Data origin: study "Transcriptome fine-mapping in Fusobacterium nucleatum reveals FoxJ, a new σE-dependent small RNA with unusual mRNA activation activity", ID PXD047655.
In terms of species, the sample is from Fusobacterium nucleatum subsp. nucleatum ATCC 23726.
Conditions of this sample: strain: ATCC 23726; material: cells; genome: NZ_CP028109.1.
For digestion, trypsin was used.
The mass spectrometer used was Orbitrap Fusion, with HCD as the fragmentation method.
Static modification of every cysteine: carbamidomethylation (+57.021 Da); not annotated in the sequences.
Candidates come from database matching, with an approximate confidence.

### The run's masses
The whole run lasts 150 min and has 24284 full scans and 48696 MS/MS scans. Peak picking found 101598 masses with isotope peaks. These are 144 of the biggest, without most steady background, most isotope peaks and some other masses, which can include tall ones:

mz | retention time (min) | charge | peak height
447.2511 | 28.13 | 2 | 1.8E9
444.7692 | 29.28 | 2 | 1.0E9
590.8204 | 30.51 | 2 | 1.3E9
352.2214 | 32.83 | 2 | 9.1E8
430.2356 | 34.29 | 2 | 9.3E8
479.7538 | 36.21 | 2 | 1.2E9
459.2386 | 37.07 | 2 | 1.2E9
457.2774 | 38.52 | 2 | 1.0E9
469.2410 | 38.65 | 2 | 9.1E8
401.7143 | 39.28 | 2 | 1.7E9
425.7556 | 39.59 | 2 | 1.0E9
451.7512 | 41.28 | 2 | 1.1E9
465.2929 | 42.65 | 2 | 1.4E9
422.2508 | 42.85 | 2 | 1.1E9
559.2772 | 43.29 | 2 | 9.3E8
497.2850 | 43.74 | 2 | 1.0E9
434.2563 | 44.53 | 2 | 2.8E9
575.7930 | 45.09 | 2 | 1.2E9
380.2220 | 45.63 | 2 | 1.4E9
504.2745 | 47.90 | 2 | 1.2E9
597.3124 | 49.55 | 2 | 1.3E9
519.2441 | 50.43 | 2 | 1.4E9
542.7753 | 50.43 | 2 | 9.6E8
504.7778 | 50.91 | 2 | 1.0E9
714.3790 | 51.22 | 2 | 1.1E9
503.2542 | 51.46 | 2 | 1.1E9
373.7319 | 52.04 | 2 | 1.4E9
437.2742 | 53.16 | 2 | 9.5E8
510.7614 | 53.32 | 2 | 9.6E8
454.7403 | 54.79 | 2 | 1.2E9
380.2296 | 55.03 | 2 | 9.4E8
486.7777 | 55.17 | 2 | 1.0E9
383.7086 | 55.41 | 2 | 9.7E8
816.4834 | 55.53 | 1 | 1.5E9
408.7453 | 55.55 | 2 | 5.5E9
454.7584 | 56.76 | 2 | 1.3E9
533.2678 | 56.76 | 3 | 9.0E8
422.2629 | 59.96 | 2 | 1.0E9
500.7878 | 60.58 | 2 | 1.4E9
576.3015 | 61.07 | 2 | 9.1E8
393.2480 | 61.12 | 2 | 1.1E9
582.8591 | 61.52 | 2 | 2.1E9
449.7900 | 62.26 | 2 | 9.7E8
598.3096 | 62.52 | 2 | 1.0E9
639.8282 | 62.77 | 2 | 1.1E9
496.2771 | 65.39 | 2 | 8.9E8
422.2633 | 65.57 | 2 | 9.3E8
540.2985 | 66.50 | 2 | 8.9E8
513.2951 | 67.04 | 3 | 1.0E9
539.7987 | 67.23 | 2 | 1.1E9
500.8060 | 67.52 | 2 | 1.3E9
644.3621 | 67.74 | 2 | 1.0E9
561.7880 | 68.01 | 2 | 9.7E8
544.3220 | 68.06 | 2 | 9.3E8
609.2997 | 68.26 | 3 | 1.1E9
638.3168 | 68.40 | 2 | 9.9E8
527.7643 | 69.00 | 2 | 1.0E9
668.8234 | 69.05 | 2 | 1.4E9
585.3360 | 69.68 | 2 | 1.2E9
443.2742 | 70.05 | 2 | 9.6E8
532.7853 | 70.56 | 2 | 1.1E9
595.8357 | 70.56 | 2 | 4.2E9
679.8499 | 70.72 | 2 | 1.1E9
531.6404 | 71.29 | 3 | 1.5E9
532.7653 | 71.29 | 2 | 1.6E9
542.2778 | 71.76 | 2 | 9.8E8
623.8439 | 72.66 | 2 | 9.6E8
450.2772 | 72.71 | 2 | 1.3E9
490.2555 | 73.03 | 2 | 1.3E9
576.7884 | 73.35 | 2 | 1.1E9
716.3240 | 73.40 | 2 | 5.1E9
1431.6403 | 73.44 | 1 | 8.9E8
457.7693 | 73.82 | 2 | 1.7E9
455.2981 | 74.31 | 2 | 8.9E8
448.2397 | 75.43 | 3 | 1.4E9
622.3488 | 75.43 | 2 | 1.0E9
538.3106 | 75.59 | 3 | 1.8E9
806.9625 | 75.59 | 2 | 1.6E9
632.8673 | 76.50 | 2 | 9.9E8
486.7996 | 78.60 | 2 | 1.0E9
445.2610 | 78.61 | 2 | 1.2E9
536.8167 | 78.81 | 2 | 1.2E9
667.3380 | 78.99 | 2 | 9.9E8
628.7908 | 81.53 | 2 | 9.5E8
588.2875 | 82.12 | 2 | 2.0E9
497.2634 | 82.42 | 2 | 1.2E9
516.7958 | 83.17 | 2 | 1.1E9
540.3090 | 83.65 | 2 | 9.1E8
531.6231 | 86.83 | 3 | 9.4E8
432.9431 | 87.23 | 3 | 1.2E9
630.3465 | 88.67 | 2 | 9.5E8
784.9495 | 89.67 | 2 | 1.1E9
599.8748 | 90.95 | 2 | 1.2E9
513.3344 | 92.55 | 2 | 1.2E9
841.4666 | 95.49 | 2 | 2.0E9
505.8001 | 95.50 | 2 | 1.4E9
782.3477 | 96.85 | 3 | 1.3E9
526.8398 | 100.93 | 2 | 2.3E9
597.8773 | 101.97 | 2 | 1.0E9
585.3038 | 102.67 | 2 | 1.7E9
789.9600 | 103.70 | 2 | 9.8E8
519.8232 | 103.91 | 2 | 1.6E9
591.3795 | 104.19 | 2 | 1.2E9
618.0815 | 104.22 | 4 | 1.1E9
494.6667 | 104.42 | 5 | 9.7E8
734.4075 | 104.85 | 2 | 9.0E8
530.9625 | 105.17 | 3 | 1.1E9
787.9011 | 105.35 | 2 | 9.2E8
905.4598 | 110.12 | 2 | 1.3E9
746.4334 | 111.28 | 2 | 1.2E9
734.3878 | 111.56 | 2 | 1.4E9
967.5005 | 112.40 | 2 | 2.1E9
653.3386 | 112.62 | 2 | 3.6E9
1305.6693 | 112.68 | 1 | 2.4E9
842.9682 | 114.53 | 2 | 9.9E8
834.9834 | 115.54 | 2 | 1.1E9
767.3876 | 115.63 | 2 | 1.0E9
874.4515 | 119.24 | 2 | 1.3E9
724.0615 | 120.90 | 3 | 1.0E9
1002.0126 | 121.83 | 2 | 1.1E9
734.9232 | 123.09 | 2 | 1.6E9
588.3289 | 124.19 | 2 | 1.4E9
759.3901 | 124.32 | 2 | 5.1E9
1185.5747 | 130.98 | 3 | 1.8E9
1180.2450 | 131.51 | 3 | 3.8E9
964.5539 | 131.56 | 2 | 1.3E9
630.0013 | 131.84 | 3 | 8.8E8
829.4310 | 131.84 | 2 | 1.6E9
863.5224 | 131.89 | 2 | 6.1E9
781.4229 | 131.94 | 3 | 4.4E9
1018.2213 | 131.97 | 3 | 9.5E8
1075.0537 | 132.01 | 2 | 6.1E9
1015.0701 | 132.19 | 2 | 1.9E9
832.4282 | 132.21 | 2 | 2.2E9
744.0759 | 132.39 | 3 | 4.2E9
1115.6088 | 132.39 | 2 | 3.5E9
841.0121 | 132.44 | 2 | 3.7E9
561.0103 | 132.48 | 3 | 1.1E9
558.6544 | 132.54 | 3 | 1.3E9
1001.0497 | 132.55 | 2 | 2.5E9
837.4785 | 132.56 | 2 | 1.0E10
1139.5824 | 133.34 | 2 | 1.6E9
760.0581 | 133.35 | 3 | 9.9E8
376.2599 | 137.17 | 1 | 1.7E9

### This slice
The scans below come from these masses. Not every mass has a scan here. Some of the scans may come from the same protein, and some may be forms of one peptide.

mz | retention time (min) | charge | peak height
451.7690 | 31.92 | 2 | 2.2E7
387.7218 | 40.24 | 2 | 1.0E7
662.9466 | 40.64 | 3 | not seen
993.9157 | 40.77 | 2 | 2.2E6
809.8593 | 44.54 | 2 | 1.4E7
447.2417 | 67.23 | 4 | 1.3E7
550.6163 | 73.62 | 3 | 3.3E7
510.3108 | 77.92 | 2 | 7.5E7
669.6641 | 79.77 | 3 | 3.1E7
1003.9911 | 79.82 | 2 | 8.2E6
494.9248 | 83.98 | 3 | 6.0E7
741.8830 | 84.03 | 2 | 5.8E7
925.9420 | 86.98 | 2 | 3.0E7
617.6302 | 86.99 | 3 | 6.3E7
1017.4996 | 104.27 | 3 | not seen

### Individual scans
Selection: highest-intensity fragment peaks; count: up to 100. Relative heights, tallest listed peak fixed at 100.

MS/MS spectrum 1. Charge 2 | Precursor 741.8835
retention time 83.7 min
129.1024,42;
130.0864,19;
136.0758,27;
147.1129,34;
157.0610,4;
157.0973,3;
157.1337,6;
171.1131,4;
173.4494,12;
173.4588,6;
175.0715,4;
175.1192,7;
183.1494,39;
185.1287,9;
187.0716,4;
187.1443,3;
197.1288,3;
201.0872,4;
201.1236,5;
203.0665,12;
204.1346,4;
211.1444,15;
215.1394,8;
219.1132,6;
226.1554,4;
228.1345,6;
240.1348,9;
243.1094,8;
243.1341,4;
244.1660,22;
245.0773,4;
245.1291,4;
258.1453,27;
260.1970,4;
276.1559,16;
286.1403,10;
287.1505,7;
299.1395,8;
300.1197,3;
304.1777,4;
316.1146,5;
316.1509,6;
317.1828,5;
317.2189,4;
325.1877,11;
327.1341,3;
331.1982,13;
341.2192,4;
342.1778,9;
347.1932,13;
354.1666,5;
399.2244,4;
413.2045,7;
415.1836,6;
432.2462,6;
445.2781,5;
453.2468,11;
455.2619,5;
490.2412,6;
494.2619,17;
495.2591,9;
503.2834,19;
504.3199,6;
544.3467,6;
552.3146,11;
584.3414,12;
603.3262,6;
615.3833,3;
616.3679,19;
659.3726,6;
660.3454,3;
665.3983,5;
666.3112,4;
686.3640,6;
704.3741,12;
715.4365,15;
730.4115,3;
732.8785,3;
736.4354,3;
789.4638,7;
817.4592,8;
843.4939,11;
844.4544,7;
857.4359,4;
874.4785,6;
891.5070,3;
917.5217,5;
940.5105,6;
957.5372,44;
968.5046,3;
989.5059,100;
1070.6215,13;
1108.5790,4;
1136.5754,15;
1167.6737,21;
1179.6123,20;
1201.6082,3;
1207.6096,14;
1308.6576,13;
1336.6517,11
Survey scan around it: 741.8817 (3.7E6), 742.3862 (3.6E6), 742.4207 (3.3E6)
Assignments: 147.1129 [y1 +K] | 276.1559 [y2 +E] | 347.1932 [y3 +A] | 494.2619 [y4 +F] | 666.3112 [y6 +GD] | 304.1777 [b2 +FR] | 490.2412 [b4 +GE] | 603.3262 [b5 +L] | 704.3741 [b6 +T] | 817.4592 [b7 +L] | 874.4785 [b8 +G] | 989.5059 [b9 +D] | 495.2591 [b9++] | 1136.5754 [b10 +F] | 1207.6096 [b11 +A] | 1336.6517 [b12 +E] | 129.1024 [y1-H2O] | 130.0864 [y1-NH3] | 258.1453 [y2-H2O] | 287.1505 [b2-NH3] | 686.3640 [b6-H2O] | 789.4638 [a7] | 1108.5790 [a10] | 1179.6123 [a11] | 1308.6576 [a12] | 732.8785 [parent-H2O++] | 286.1403 [LGD internal]
Peptide call: FRGELTLGDFAEK
Match probability: 99%
Further peaks fit a co-eluting peptide: SDLPINQVIATSPK, charge 2, m/z 741.91; its peaks: 203.0665 [b2] | 244.1660 [y2] | 316.1509 [b3] | 331.1982 [y3] | 413.2045 [b4] | 432.2462 [y4] | 503.2834 [y5] | 616.3679 [y6] | 715.4365 [y7] | 843.4939 [y8] | 957.5372 [y9] | 1070.6215 [y10] | 1167.6737 [y11]

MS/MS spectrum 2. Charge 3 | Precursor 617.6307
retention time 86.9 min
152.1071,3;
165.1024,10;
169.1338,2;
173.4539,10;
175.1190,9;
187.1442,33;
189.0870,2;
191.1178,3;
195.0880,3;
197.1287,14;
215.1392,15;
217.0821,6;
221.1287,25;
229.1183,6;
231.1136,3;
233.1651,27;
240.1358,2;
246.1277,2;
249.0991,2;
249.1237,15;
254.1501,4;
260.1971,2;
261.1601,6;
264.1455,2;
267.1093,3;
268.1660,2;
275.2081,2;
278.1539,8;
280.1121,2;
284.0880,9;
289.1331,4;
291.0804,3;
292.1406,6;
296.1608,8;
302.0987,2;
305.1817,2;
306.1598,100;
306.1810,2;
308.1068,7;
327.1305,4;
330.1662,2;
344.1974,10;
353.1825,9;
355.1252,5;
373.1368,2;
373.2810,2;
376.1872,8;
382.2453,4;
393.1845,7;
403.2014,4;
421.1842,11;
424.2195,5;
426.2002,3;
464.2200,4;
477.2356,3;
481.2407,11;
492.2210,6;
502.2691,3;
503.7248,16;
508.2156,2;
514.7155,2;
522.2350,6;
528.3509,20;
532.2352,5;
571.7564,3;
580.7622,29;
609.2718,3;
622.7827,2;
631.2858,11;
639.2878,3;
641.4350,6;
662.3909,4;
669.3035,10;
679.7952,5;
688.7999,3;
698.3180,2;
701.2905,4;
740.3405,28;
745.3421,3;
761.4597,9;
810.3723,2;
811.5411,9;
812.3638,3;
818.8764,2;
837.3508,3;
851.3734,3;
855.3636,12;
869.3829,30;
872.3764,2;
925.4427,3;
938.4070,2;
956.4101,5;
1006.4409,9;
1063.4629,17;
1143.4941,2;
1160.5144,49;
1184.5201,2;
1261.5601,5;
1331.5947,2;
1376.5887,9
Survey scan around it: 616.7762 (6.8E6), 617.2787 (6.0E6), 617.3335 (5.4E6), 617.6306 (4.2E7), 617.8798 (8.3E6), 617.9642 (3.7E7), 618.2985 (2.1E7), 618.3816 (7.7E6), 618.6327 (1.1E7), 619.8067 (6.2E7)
Assignments: 175.1190 [y1 +R] | 306.1598 [y2 +M] | 421.1842 [y3 +D] | 522.2350 [y4 +T] | 669.3035 [y5 +F] | 740.3405 [y6 +A] | 869.3829 [y7 +E] | 1006.4409 [y8 +H] | 503.7248 [y8++] | 1063.4629 [y9 +G] | 532.2352 [y9++] | 1160.5144 [y10 +P] | 580.7622 [y10++] | 1261.5601 [y11 +T] | 631.2858 [y11++] | 1376.5887 [y12 +D] | 688.7999 [y12++] | 745.3421 [y13++ +I] | 818.8764 [y14++ +F] | 215.1392 [b2 +IT] | 289.1331 [y2-NH3] | 851.3734 [y7-H2O] | 1143.4941 [y10-NH3] | 571.7564 [y10-H2O++] | 679.7952 [y12-H2O++] | 197.1287 [b2-H2O] | 344.1974 [b3-H2O] | 187.1442 [a2] | 189.0870 [DT-CO internal] | 195.0880 [GH internal] | 217.0821 [DT internal] | 221.1287 [TF-CO internal] | 229.1183 [ID internal] | 231.1136 [TF-H2O internal] | 233.1651 [FI-CO internal] | 249.0991 [HE-H2O internal] | 249.1237 [TF internal] | 261.1601 [FI internal] | 267.1093 [HE internal] | 292.1406 [PGH internal] | 330.1662 [IDT internal] | 376.1872 [FID internal] | 477.2356 [TFID internal] | 492.2210 [PGHEA internal] | 639.2878 [PGHEAF internal]
Peptide call: ITFIDTPGHEAFTDMR
Match probability: 99%
Further peaks fit a co-eluting peptide: EGDAVVSAMLIK, charge 2, m/z 616.83; its peaks: 260.1971 [y2] | 302.0987 [b3] | 373.1368 [b4] | 373.2810 [y3] | 662.3909 [y6] | 761.4597 [y7]

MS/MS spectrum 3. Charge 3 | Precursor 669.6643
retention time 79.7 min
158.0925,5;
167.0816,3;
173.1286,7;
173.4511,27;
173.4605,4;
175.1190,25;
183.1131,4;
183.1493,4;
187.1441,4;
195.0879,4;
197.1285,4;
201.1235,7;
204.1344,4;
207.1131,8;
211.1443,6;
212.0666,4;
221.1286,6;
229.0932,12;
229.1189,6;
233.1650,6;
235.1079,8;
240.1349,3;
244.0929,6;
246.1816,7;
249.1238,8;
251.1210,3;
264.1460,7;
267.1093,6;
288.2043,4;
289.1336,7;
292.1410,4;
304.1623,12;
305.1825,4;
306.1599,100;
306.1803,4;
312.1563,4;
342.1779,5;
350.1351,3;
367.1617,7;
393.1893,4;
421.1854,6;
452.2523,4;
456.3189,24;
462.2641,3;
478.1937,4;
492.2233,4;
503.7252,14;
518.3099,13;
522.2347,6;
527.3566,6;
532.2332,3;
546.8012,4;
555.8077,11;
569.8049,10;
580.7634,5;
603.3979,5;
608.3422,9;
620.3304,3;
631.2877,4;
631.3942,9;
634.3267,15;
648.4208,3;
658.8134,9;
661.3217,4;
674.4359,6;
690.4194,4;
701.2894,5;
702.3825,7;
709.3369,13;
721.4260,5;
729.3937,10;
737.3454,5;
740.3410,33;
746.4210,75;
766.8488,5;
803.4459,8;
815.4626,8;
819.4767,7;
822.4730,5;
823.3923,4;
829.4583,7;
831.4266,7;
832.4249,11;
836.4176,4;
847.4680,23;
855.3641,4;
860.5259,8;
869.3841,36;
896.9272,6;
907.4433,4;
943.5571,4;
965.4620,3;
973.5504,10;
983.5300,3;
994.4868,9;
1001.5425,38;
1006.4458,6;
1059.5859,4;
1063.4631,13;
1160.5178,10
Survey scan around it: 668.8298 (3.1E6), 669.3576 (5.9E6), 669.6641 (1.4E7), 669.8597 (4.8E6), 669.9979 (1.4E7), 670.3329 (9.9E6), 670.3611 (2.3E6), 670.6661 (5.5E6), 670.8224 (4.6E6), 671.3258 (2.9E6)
Against scan 2, the neutral mass is about 156.10 Da heavier. Shared peaks include that scan's y7, y8, y8++, y9, y9++, y10, y10++ and y11++.
Assignments: 175.1190 [y1 +R] | 306.1599 [y2 +M] | 421.1854 [y3 +D] | 522.2347 [y4 +T] | 740.3410 [y6 +AF] | 869.3841 [y7 +E] | 1006.4458 [y8 +H] | 503.7252 [y8++] | 1063.4631 [y9 +G] | 532.2332 [y9++] | 1160.5178 [y10 +P] | 580.7634 [y10++] | 631.2877 [y11++ +T] | 518.3099 [b4] | 631.3942 [b5 +I] | 746.4210 [b6 +D] | 847.4680 [b7 +T] | 1001.5425 [b9 +PG] | 569.8049 [b10++ +H] | 634.3267 [b11++ +E] | 158.0925 [y1-NH3] | 289.1336 [y2-NH3] | 729.3937 [b6-NH3] | 829.4583 [b7-H2O] | 983.5300 [b9-H2O] | 603.3979 [a5] | 819.4767 [a7] | 973.5504 [a9] | 195.0879 [GH internal] | 201.1235 [ID-CO internal] | 221.1286 [TF-CO internal] | 229.1189 [ID internal] | 249.1238 [TF internal] | 267.1093 [HE internal] | 292.1410 [PGH internal] | 393.1893 [TPGH internal] | 492.2233 [PGHEA internal]
Peptide call: RITFIDTPGHEAFTDMR
Match probability: 99%

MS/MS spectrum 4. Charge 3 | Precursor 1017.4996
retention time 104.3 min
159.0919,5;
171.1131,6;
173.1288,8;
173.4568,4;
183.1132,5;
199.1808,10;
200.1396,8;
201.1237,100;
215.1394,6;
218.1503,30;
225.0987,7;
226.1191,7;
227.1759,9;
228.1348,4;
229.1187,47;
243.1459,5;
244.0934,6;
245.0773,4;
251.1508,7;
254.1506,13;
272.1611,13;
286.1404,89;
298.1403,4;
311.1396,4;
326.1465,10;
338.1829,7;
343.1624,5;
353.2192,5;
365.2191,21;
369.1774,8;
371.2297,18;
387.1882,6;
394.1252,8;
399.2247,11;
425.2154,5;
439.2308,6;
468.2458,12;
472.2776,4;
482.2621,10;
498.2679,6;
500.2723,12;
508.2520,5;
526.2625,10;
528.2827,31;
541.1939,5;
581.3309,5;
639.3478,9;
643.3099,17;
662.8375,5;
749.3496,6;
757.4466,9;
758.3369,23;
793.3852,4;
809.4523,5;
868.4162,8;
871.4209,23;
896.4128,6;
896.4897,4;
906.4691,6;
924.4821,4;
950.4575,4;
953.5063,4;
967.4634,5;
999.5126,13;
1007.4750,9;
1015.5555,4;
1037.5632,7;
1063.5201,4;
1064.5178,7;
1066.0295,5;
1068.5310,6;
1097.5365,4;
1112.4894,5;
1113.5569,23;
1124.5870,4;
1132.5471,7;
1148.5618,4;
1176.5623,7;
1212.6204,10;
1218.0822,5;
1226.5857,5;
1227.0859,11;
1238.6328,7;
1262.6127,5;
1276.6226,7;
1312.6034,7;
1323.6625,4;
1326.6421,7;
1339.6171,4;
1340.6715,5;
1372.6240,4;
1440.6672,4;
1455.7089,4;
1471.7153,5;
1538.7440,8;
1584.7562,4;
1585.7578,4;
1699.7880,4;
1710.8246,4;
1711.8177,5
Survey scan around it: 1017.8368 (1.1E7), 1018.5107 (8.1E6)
Assignments: 218.1503 [y2 +AK] | 365.2191 [y3 +F] | 183.1132 [y3++] | 528.2827 [y4 +Y] | 643.3099 [y5 +D] | 758.3369 [y6 +D] | 871.4209 [y7 +I] | 999.5126 [y8 +K] | 1113.5569 [y9 +N] | 1212.6204 [y10 +V] | 1455.7089 [y12 +DQ] | 1584.7562 [y13 +E] | 1699.7880 [y14 +D] | 1007.4750 [y17++ +SNL] | 1132.5471 [y19++ +HL] | 1226.5857 [y21++ +TS] | 1326.6421 [y23++ +TV] | 229.1187 [b2 +DI] | 286.1404 [b3 +G] | 399.2247 [b4 +I] | 500.2723 [b5 +T] | 924.4821 [b9] | 1037.5632 [b10 +L] | 1124.5870 [b11 +S] | 1238.6328 [b12 +N] | 1710.8246 [b16] | 200.1396 [y2-H2O] | 1323.6625 [y11-NH3] | 1218.0822 [y21-NH3++] | 482.2621 [b5-H2O] | 581.3309 [b6-H2O] | 906.4691 [b9-H2O] | 201.1237 [a2] | 371.2297 [a4] | 472.2776 [a5] | 896.4897 [a9] | 171.1131 [IG internal] | 215.1394 [IT internal] | 225.0987 [SH internal] | 228.1348 [NL internal] | 243.1459 [NK internal] | 244.0934 [DQ internal] | 245.0773 [DE internal] | 251.1508 [HL internal] | 254.1506 [GIT-H2O internal] | 272.1611 [GIT internal] | 311.1396 [YF internal] | 326.1465 [TSH internal] | 338.1829 [SHL internal] | 343.1624 [NLD internal] | 394.1252 [DDY internal] | 425.2154 [VTSH internal] | 439.2308 [TSHL internal] | 541.1939 [DDYF internal] | 1227.0859 [y21++ 13C] | 1585.7578 [y13 13C] | 1711.8177 [b16 13C]
Peptide call: DIGITVTSHLSNLDEDQVNKIDDYFAK
Match probability: 99%

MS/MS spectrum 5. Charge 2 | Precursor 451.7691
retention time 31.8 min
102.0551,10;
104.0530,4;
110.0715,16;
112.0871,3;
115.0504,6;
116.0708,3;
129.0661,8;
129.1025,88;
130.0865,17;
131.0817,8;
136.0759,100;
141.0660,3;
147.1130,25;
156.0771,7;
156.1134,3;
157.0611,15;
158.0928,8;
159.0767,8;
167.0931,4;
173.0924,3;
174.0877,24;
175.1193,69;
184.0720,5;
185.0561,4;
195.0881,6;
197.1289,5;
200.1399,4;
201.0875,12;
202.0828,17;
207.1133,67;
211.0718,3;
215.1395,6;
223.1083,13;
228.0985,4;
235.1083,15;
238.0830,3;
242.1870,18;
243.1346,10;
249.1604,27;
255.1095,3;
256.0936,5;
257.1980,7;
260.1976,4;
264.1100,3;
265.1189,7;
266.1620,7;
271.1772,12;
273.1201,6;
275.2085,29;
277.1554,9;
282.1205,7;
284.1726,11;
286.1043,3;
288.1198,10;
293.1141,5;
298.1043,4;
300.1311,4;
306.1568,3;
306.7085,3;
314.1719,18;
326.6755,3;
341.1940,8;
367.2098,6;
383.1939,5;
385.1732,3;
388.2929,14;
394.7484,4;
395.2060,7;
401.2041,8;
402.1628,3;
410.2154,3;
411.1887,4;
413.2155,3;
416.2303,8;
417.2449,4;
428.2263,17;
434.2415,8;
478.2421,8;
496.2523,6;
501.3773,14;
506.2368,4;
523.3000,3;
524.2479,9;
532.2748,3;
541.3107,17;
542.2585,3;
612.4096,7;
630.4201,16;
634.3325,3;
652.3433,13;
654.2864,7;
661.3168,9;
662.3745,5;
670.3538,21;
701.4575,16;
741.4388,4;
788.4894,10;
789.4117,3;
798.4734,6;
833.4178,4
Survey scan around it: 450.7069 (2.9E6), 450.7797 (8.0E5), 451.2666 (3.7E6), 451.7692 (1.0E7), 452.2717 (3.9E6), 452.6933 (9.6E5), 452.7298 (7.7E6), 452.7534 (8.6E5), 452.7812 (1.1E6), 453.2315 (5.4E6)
Assignments: 147.1130 [y1 +K] | 275.2085 [y2 +K] | 388.2929 [y3 +L] | 501.3773 [y4 +L] | 630.4201 [y5 +E] | 701.4575 [y6 +A] | 788.4894 [y7 +S] | 394.7484 [y7++] | 202.0828 [b2 +NS] | 273.1201 [b3 +A] | 402.1628 [b4 +E] | 129.1025 [y1-H2O] | 130.0865 [y1-NH3] | 257.1980 [y2-H2O] | 612.4096 [y5-H2O] | 306.7085 [y5-H2O++] | 184.0720 [b2-H2O] | 185.0561 [b2-NH3] | 255.1095 [b3-H2O] | 256.0936 [b3-NH3] | 174.0877 [a2] | 102.0551 [E immonium]
Peptide call: NSAELLKK
Match probability: 35%
Other contenders: NSAEIIKK (30%); NSAELIKK (30%)
Further peaks fit a co-eluting peptide: AYELSGHK, charge 2, m/z 452.73; its peaks: 235.1083 [b2] | 284.1726 [y2] | 341.1940 [y3] | 428.2263 [y4] | 541.3107 [y5] | 670.3538 [y6] | 833.4178 [y7]

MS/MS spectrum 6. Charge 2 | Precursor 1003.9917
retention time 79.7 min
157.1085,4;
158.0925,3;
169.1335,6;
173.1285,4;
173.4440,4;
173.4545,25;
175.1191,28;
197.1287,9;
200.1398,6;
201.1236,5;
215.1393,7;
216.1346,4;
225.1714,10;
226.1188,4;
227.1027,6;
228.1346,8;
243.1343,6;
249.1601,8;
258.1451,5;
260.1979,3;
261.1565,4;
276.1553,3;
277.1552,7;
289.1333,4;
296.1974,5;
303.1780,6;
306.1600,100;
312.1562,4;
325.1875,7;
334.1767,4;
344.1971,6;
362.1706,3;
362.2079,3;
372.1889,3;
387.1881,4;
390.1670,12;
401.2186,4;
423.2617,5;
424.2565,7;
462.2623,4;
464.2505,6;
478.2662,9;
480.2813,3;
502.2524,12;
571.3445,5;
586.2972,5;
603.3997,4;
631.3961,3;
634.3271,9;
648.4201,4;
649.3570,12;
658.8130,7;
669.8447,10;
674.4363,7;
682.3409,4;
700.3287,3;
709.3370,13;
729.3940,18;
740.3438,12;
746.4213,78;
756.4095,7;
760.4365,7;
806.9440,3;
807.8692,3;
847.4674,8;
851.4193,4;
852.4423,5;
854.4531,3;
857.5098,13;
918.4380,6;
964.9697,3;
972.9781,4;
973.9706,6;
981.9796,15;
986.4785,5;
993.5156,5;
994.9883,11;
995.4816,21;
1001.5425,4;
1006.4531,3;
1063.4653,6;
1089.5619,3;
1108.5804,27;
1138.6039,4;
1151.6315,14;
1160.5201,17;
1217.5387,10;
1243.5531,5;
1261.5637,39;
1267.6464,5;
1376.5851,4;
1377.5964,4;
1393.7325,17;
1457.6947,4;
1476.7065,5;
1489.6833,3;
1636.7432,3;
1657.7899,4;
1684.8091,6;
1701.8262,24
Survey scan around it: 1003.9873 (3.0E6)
The same neutral mass as scan 3, in a different charge state and at about the same time. Recurring here: that scan's b9, b11++, y1, y2, y6, y8, y9 and y10.
Assignments: 175.1191 [y1 +R] | 306.1600 [y2 +M] | 740.3438 [y6] | 1006.4531 [y8 +HE] | 1063.4653 [y9 +G] | 1160.5201 [y10 +P] | 1261.5637 [y11 +T] | 1376.5851 [y12 +D] | 1489.6833 [y13 +I] | 1636.7432 [y14 +F] | 631.3961 [b5] | 746.4213 [b6 +D] | 847.4674 [b7 +T] | 1001.5425 [b9 +PG] | 1138.6039 [b10 +H] | 1267.6464 [b11 +E] | 634.3271 [b11++] | 669.8447 [b12++ +A] | 1701.8262 [b15 +FTD] | 851.4193 [b15++] | 157.1085 [y1-H2O] | 158.0925 [y1-NH3] | 289.1333 [y2-NH3] | 1243.5531 [y11-H2O] | 729.3940 [b6-NH3] | 464.2505 [b8-NH3++] | 1684.8091 [b15-NH3] | 603.3997 [a5] | 994.9883 [parent-H2O++] | 995.4816 [parent-NH3++] | 197.1287 [IT-H2O internal] | 215.1393 [IT internal] | 344.1971 [ITF-H2O internal] | 362.2079 [ITF internal] | 1377.5964 [y12 13C]
Peptide call: RITFIDTPGHEAFTDMR
Match probability: 99%

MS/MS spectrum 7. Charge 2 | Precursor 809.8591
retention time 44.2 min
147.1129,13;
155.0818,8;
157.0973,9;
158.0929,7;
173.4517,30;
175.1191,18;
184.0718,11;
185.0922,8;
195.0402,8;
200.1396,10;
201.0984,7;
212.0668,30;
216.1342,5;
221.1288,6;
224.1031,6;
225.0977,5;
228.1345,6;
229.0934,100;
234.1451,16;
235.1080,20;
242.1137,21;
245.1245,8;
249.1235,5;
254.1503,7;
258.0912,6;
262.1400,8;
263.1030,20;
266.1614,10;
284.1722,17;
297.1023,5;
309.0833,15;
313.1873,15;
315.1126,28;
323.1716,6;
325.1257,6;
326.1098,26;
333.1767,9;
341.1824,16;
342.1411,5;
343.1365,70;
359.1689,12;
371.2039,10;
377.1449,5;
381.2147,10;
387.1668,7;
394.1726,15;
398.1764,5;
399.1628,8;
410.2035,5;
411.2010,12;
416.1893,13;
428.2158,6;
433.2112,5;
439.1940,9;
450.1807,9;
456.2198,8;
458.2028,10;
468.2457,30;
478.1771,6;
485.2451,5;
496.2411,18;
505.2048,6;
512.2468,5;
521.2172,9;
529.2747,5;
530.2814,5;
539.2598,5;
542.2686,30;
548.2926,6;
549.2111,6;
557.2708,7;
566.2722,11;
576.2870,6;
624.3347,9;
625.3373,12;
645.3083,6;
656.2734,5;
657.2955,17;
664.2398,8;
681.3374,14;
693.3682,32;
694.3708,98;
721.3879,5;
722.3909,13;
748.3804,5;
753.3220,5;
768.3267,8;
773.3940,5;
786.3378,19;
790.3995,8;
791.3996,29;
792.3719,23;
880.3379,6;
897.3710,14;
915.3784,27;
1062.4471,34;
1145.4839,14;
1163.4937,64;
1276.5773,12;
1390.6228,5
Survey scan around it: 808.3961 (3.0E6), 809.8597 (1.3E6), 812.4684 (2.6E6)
Assignments: 147.1129 [y1 +K] | 284.1722 [y2 +H] | 371.2039 [y3 +S] | 485.2451 [y4 +N] | 542.2686 [y5 +G] | 657.2955 [y6 +D] | 786.3378 [y7 +E] | 915.3784 [y8 +E] | 1062.4471 [y9 +F] | 1163.4937 [y10 +T] | 1276.5773 [y11 +I] | 1390.6228 [y12 +N] | 229.0934 [b2 +NN] | 343.1365 [b3 +N] | 456.2198 [b4 +I] | 557.2708 [b5 +T] | 266.1614 [y2-H2O] | 768.3267 [y7-H2O] | 897.3710 [y8-H2O] | 1145.4839 [y10-H2O] | 212.0668 [b2-NH3] | 325.1257 [b3-H2O] | 326.1098 [b3-NH3] | 439.1940 [b4-NH3] | 539.2598 [b5-H2O] | 201.0984 [a2] | 529.2747 [a5]
Peptide call: NNNITFEEDGNSHK
Match probability: 99%

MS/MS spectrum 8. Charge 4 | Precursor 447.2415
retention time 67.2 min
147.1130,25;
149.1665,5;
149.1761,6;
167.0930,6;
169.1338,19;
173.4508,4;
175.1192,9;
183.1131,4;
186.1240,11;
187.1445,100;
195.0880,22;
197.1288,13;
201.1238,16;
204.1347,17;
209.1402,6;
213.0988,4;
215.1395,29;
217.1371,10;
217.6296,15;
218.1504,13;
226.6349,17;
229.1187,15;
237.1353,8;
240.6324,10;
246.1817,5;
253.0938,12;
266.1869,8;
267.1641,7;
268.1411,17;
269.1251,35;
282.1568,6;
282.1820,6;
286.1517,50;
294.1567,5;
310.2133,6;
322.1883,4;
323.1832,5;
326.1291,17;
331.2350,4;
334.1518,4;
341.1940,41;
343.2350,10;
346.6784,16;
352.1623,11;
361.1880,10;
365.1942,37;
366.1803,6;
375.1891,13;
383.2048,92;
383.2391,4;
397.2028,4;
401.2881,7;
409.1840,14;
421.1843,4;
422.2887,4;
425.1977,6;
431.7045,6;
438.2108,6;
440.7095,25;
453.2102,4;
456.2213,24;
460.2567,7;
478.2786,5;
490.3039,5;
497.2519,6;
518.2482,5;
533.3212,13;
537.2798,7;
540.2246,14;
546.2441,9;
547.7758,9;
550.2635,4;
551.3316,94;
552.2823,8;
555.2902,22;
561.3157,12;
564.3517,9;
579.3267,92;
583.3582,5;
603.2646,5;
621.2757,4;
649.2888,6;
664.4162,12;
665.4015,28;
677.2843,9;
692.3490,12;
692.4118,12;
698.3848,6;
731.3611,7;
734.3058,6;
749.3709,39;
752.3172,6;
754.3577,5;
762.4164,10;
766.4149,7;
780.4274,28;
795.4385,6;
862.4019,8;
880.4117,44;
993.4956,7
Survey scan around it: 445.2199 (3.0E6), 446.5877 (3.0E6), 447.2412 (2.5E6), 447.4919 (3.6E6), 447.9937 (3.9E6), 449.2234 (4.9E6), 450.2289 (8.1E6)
Assignments: 147.1130 [y1 +K] | 204.1347 [y2 +G] | 341.1940 [y3 +H] | 456.2213 [y4 +D] | 555.2902 [y5 +V] | 692.3490 [y6 +H] | 346.6784 [y6++] | 749.3709 [y7 +G] | 375.1891 [y7++] | 880.4117 [y8 +M] | 440.7095 [y8++] | 993.4956 [y9 +I] | 497.2519 [y9++] | 547.7758 [y10++ +T] | 286.1517 [b2 +ER] | 383.2048 [b3 +P] | 240.6324 [b4++ +P] | 579.3267 [b5 +V] | 692.4118 [b6 +I] | 186.1240 [y2-H2O] | 323.1832 [y3-H2O] | 438.2108 [y4-H2O] | 537.2798 [y5-H2O] | 731.3611 [y7-H2O] | 862.4019 [y8-H2O] | 431.7045 [y8-H2O++] | 268.1411 [b2-H2O] | 269.1251 [b2-NH3] | 365.1942 [b3-H2O] | 366.1803 [b3-NH3] | 561.3157 [b5-H2O] | 551.3316 [a5] | 664.4162 [a6] | 167.0930 [GH-CO internal] | 169.1338 [PV-CO internal] | 187.1445 [IT-CO internal] | 195.0880 [GH internal] | 197.1288 [PV internal] | 209.1402 [HV-CO internal] | 215.1395 [IT internal] | 237.1353 [HV internal] | 253.0938 [DH internal] | 294.1567 [GHV internal] | 310.2133 [PVI internal] | 326.1291 [MGH internal] | 352.1623 [HVD internal] | 409.1840 [GHVD internal] | 425.1977 [MGHV internal]
Peptide call: ERPPVITIMGHVDHGK
Match probability: 99%

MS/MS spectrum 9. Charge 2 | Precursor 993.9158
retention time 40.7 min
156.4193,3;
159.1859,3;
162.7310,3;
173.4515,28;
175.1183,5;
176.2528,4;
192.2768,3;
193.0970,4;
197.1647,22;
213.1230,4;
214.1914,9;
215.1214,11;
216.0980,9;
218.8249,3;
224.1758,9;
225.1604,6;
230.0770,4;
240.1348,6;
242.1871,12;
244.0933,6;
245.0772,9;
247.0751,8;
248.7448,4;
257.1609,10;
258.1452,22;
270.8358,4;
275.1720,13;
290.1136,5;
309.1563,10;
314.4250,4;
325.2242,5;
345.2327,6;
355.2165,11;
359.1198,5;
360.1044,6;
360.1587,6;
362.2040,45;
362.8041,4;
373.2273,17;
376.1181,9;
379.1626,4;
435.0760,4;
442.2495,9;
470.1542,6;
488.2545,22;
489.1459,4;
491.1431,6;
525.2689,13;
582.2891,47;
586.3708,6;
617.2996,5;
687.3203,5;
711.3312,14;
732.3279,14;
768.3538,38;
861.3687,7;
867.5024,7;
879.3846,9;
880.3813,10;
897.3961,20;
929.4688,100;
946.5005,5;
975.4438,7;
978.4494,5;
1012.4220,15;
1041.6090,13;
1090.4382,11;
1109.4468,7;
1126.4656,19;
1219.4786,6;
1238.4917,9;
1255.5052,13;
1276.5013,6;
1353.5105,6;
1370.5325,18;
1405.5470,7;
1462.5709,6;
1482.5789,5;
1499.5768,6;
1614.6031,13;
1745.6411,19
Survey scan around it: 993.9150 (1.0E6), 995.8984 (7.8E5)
Assignments: 275.1720 [y2 +QK] | 362.2040 [y3 +S] | 525.2689 [y4 +Y] | 582.2891 [y5 +G] | 711.3312 [y6 +E] | 768.3538 [y7 +G] | 897.3961 [y8 +E] | 1012.4220 [y9 +D] | 1126.4656 [y10 +N] | 1255.5052 [y11 +E] | 1370.5325 [y12 +D] | 1499.5768 [y13 +E] | 1614.6031 [y14 +D] | 1745.6411 [y15 +M] | 242.1871 [b2 +KI] | 373.2273 [b3 +M] | 488.2545 [b4 +D] | 617.2996 [b5 +E] | 732.3279 [b6 +D] | 861.3687 [b7 +E] | 1090.4382 [b9 +ND] | 1219.4786 [b10 +E] | 1276.5013 [b11 +G] | 1405.5470 [b12 +E] | 1462.5709 [b13 +G] | 257.1609 [y2-H2O] | 258.1452 [y2-NH3] | 879.3846 [y8-H2O] | 1109.4468 [y10-NH3] | 1238.4917 [y11-NH3] | 1353.5105 [y12-NH3] | 224.1758 [b2-H2O] | 225.1604 [b2-NH3] | 355.2165 [b3-H2O] | 214.1914 [a2] | 345.2327 [a3] | 216.0980 [SQ internal] | 230.0770 [ND internal] | 244.0933 [EN internal] | 245.0772 [DE internal] | 247.0751 [MD internal] | 359.1198 [DEN internal] | 360.1044 [DED internal] | 360.1587 [IMD internal] | 376.1181 [MDE internal] | 379.1626 [YSQ internal] | 489.1459 [DEDE internal] | 491.1431 [MDED internal] | 880.3813 [y8-H2O 13C]
Peptide call: KIMDEDENDEGEGYSQK
Match probability: 99%

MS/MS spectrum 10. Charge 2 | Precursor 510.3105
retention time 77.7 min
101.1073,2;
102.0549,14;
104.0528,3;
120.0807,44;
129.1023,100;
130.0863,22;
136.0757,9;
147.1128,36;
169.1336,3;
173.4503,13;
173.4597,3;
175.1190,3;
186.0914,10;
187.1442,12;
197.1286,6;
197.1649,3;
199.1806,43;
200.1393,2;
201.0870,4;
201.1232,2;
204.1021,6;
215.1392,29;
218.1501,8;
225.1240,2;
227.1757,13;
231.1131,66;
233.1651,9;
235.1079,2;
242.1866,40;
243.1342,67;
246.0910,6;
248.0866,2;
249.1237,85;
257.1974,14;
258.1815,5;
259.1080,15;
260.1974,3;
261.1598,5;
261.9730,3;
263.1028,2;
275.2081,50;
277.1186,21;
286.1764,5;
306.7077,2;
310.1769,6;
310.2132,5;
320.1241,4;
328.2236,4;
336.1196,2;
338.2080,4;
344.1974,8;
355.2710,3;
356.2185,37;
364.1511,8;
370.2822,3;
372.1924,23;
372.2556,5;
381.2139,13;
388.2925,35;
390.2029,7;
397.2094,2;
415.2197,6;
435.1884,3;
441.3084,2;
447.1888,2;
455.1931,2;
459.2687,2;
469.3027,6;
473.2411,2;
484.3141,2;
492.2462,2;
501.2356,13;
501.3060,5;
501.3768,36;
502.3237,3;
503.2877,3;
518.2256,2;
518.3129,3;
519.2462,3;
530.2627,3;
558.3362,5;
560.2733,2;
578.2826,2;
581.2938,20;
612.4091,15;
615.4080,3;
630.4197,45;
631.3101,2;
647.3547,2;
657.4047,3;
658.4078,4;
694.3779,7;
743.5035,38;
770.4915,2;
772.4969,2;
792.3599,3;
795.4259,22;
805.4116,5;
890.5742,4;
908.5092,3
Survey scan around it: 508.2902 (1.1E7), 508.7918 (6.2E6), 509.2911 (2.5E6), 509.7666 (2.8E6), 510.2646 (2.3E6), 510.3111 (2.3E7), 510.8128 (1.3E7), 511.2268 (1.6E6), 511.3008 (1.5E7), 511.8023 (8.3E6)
Assignments: 147.1128 [y1 +K] | 275.2081 [y2 +K] | 388.2925 [y3 +L] | 501.3768 [y4 +I] | 630.4197 [y5 +E] | 743.5035 [y6 +L] | 372.2556 [y6++] | 890.5742 [y7 +F] | 277.1186 [b2 +EF] | 390.2029 [b3 +L] | 519.2462 [b4 +E] | 129.1023 [y1-H2O] | 130.0863 [y1-NH3] | 257.1974 [y2-H2O] | 258.1815 [y2-NH3] | 370.2822 [y3-H2O] | 612.4091 [y5-H2O] | 306.7077 [y5-H2O++] | 259.1080 [b2-H2O] | 372.1924 [b3-H2O] | 501.2356 [b4-H2O] | 102.0549 [a1] | 249.1237 [a2] | 501.3060 [parent-H2O++] | 199.1806 [IL-CO internal] | 215.1392 [LE-CO internal] | 225.1240 [LE-H2O internal] | 227.1757 [IL internal] | 233.1651 [FL-CO internal] | 242.1866 [LK internal] | 243.1342 [LE internal] | 261.1598 [FL internal] | 338.2080 [LEI-H2O internal] | 355.2710 [ILK internal] | 356.2185 [LEI internal] | 469.3027 [LEIL internal] | 484.3141 [EILK internal] | 503.2877 [FLEI internal] | 101.1073 [K immonium] | 120.0807 [F immonium]
Peptide call: EFLEILKK
Match probability: 99%

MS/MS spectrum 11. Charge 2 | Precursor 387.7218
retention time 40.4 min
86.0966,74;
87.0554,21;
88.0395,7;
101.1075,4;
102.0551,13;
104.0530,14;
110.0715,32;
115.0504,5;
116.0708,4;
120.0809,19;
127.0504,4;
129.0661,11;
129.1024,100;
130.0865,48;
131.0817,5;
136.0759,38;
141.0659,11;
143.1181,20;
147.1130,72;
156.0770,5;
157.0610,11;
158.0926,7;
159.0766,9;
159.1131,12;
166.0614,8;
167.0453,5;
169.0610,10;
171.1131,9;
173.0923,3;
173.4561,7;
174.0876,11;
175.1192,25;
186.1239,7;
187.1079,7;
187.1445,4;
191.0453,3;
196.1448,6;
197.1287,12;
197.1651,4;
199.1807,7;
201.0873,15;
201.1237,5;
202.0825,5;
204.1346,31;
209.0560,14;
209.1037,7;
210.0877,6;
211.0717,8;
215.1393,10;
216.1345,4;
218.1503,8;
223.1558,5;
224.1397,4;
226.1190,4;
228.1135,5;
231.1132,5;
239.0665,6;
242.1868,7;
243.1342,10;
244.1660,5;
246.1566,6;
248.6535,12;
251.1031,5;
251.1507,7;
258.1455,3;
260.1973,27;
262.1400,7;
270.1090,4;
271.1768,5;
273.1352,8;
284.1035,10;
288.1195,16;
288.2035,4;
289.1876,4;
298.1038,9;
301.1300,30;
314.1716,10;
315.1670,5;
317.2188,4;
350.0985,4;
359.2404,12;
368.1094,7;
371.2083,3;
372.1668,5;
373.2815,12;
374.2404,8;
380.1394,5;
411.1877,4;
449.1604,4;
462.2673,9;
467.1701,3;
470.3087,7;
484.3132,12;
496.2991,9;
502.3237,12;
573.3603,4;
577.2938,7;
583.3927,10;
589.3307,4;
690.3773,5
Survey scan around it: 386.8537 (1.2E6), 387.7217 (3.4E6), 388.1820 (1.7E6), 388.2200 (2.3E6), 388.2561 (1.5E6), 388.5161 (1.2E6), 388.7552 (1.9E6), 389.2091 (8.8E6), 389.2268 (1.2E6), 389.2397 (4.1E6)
Assignments: 147.1130 [y1 +K] | 260.1973 [y2 +L] | 373.2815 [y3 +L] | 502.3237 [y4 +E] | 573.3603 [y5 +A] | 202.0825 [b2 +NS] | 129.1024 [y1-H2O] | 130.0865 [y1-NH3] | 242.1868 [y2-H2O] | 484.3132 [y4-H2O] | 87.0554 [a1] | 174.0876 [a2] | 270.1090 [SAE-H2O internal] | 288.1195 [SAE internal] | 314.1716 [AEL internal] | 86.0966 [L/I immonium] | 101.1075 [K immonium] | 102.0551 [E immonium]
Peptide call: NSAELLK
Match probability: 30%
Other contenders: NSAEIIK (30%); NSAELIK (30%)

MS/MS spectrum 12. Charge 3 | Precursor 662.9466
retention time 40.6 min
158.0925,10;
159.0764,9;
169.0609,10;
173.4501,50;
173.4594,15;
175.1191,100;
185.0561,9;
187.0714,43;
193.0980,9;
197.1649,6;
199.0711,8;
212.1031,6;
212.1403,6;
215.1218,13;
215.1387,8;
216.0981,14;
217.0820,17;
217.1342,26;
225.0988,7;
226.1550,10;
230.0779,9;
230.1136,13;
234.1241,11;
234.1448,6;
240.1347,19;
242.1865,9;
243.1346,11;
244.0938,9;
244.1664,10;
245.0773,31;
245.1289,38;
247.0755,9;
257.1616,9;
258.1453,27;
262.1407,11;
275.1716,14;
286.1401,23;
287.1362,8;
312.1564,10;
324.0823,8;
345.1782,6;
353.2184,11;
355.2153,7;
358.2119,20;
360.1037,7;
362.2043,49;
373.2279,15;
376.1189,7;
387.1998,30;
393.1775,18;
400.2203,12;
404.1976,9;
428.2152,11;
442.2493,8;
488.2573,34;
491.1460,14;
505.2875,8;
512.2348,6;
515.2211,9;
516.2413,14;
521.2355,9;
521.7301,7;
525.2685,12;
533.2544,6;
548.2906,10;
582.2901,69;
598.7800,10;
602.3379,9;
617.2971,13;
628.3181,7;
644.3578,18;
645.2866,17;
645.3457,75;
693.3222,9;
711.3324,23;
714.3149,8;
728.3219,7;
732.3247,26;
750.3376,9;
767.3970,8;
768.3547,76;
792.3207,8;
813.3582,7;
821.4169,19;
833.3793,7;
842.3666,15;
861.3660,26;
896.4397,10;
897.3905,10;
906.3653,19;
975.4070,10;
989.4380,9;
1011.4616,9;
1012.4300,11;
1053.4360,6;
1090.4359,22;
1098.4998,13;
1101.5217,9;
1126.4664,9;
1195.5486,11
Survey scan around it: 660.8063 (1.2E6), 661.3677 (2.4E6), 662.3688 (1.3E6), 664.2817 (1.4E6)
The same neutral mass as scan 9, in a different charge state and at about the same time. Recurring here: that scan's y3, y4, y5, y6, y7, y8, y9 and y10.
Assignments: 275.1716 [y2 +QK] | 362.2043 [y3 +S] | 525.2685 [y4 +Y] | 582.2901 [y5 +G] | 711.3324 [y6 +E] | 768.3547 [y7 +G] | 897.3905 [y8 +E] | 1012.4300 [y9 +D] | 1126.4664 [y10 +N] | 242.1865 [b2 +KI] | 373.2279 [b3 +M] | 488.2573 [b4 +D] | 617.2971 [b5 +E] | 732.3247 [b6 +D] | 861.3660 [b7 +E] | 975.4070 [b8 +N] | 1090.4359 [b9 +D] | 257.1616 [y2-H2O] | 258.1453 [y2-NH3] | 345.1782 [y3-NH3] | 693.3222 [y6-H2O] | 750.3376 [y7-H2O] | 355.2153 [b3-H2O] | 714.3149 [b6-H2O] | 244.0938 [GEG internal] | 360.1037 [DED internal] | 376.1189 [MDE internal] | 491.1460 [MDED internal]
Peptide call: KIMDEDENDEGEGYSQK
Match probability: 99%

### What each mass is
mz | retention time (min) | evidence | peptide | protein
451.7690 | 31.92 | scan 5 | NSAELLKK (I or L uncertain) | infB
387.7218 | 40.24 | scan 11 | NSAELLK (I or L uncertain) | infB
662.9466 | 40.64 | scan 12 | KIMDEDENDEGEGYSQK | infB
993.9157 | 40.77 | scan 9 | KIMDEDENDEGEGYSQK | infB
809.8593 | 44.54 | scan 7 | NNNITFEEDGNSHK | infB
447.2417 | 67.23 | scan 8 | ERPPVITIMGHVDHGK | infB
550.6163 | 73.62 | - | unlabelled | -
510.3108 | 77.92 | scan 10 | EFLEILKK | infB
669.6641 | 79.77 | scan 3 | RITFIDTPGHEAFTDMR | infB
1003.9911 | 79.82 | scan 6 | RITFIDTPGHEAFTDMR | infB
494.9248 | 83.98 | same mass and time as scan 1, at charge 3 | FRGELTLGDFAEK | infB
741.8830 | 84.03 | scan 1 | FRGELTLGDFAEK | infB
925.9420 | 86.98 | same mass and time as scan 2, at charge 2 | ITFIDTPGHEAFTDMR | infB
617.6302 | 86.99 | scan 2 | ITFIDTPGHEAFTDMR | infB
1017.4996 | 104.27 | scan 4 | DIGITVTSHLSNLDEDQVNKIDDYFAK | infB

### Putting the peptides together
- Scans 1, 2, 3, 4, 5, 6, 7, 8, 9, 10, 11 and 12: 10 peptides of Translation initiation factor IF-2 (infB, Q8R5Z1). These scans cover residues 18-52, 78-94, 109-122, 157-169, 173-180, 237-252 and 287-303 of its 737 residues.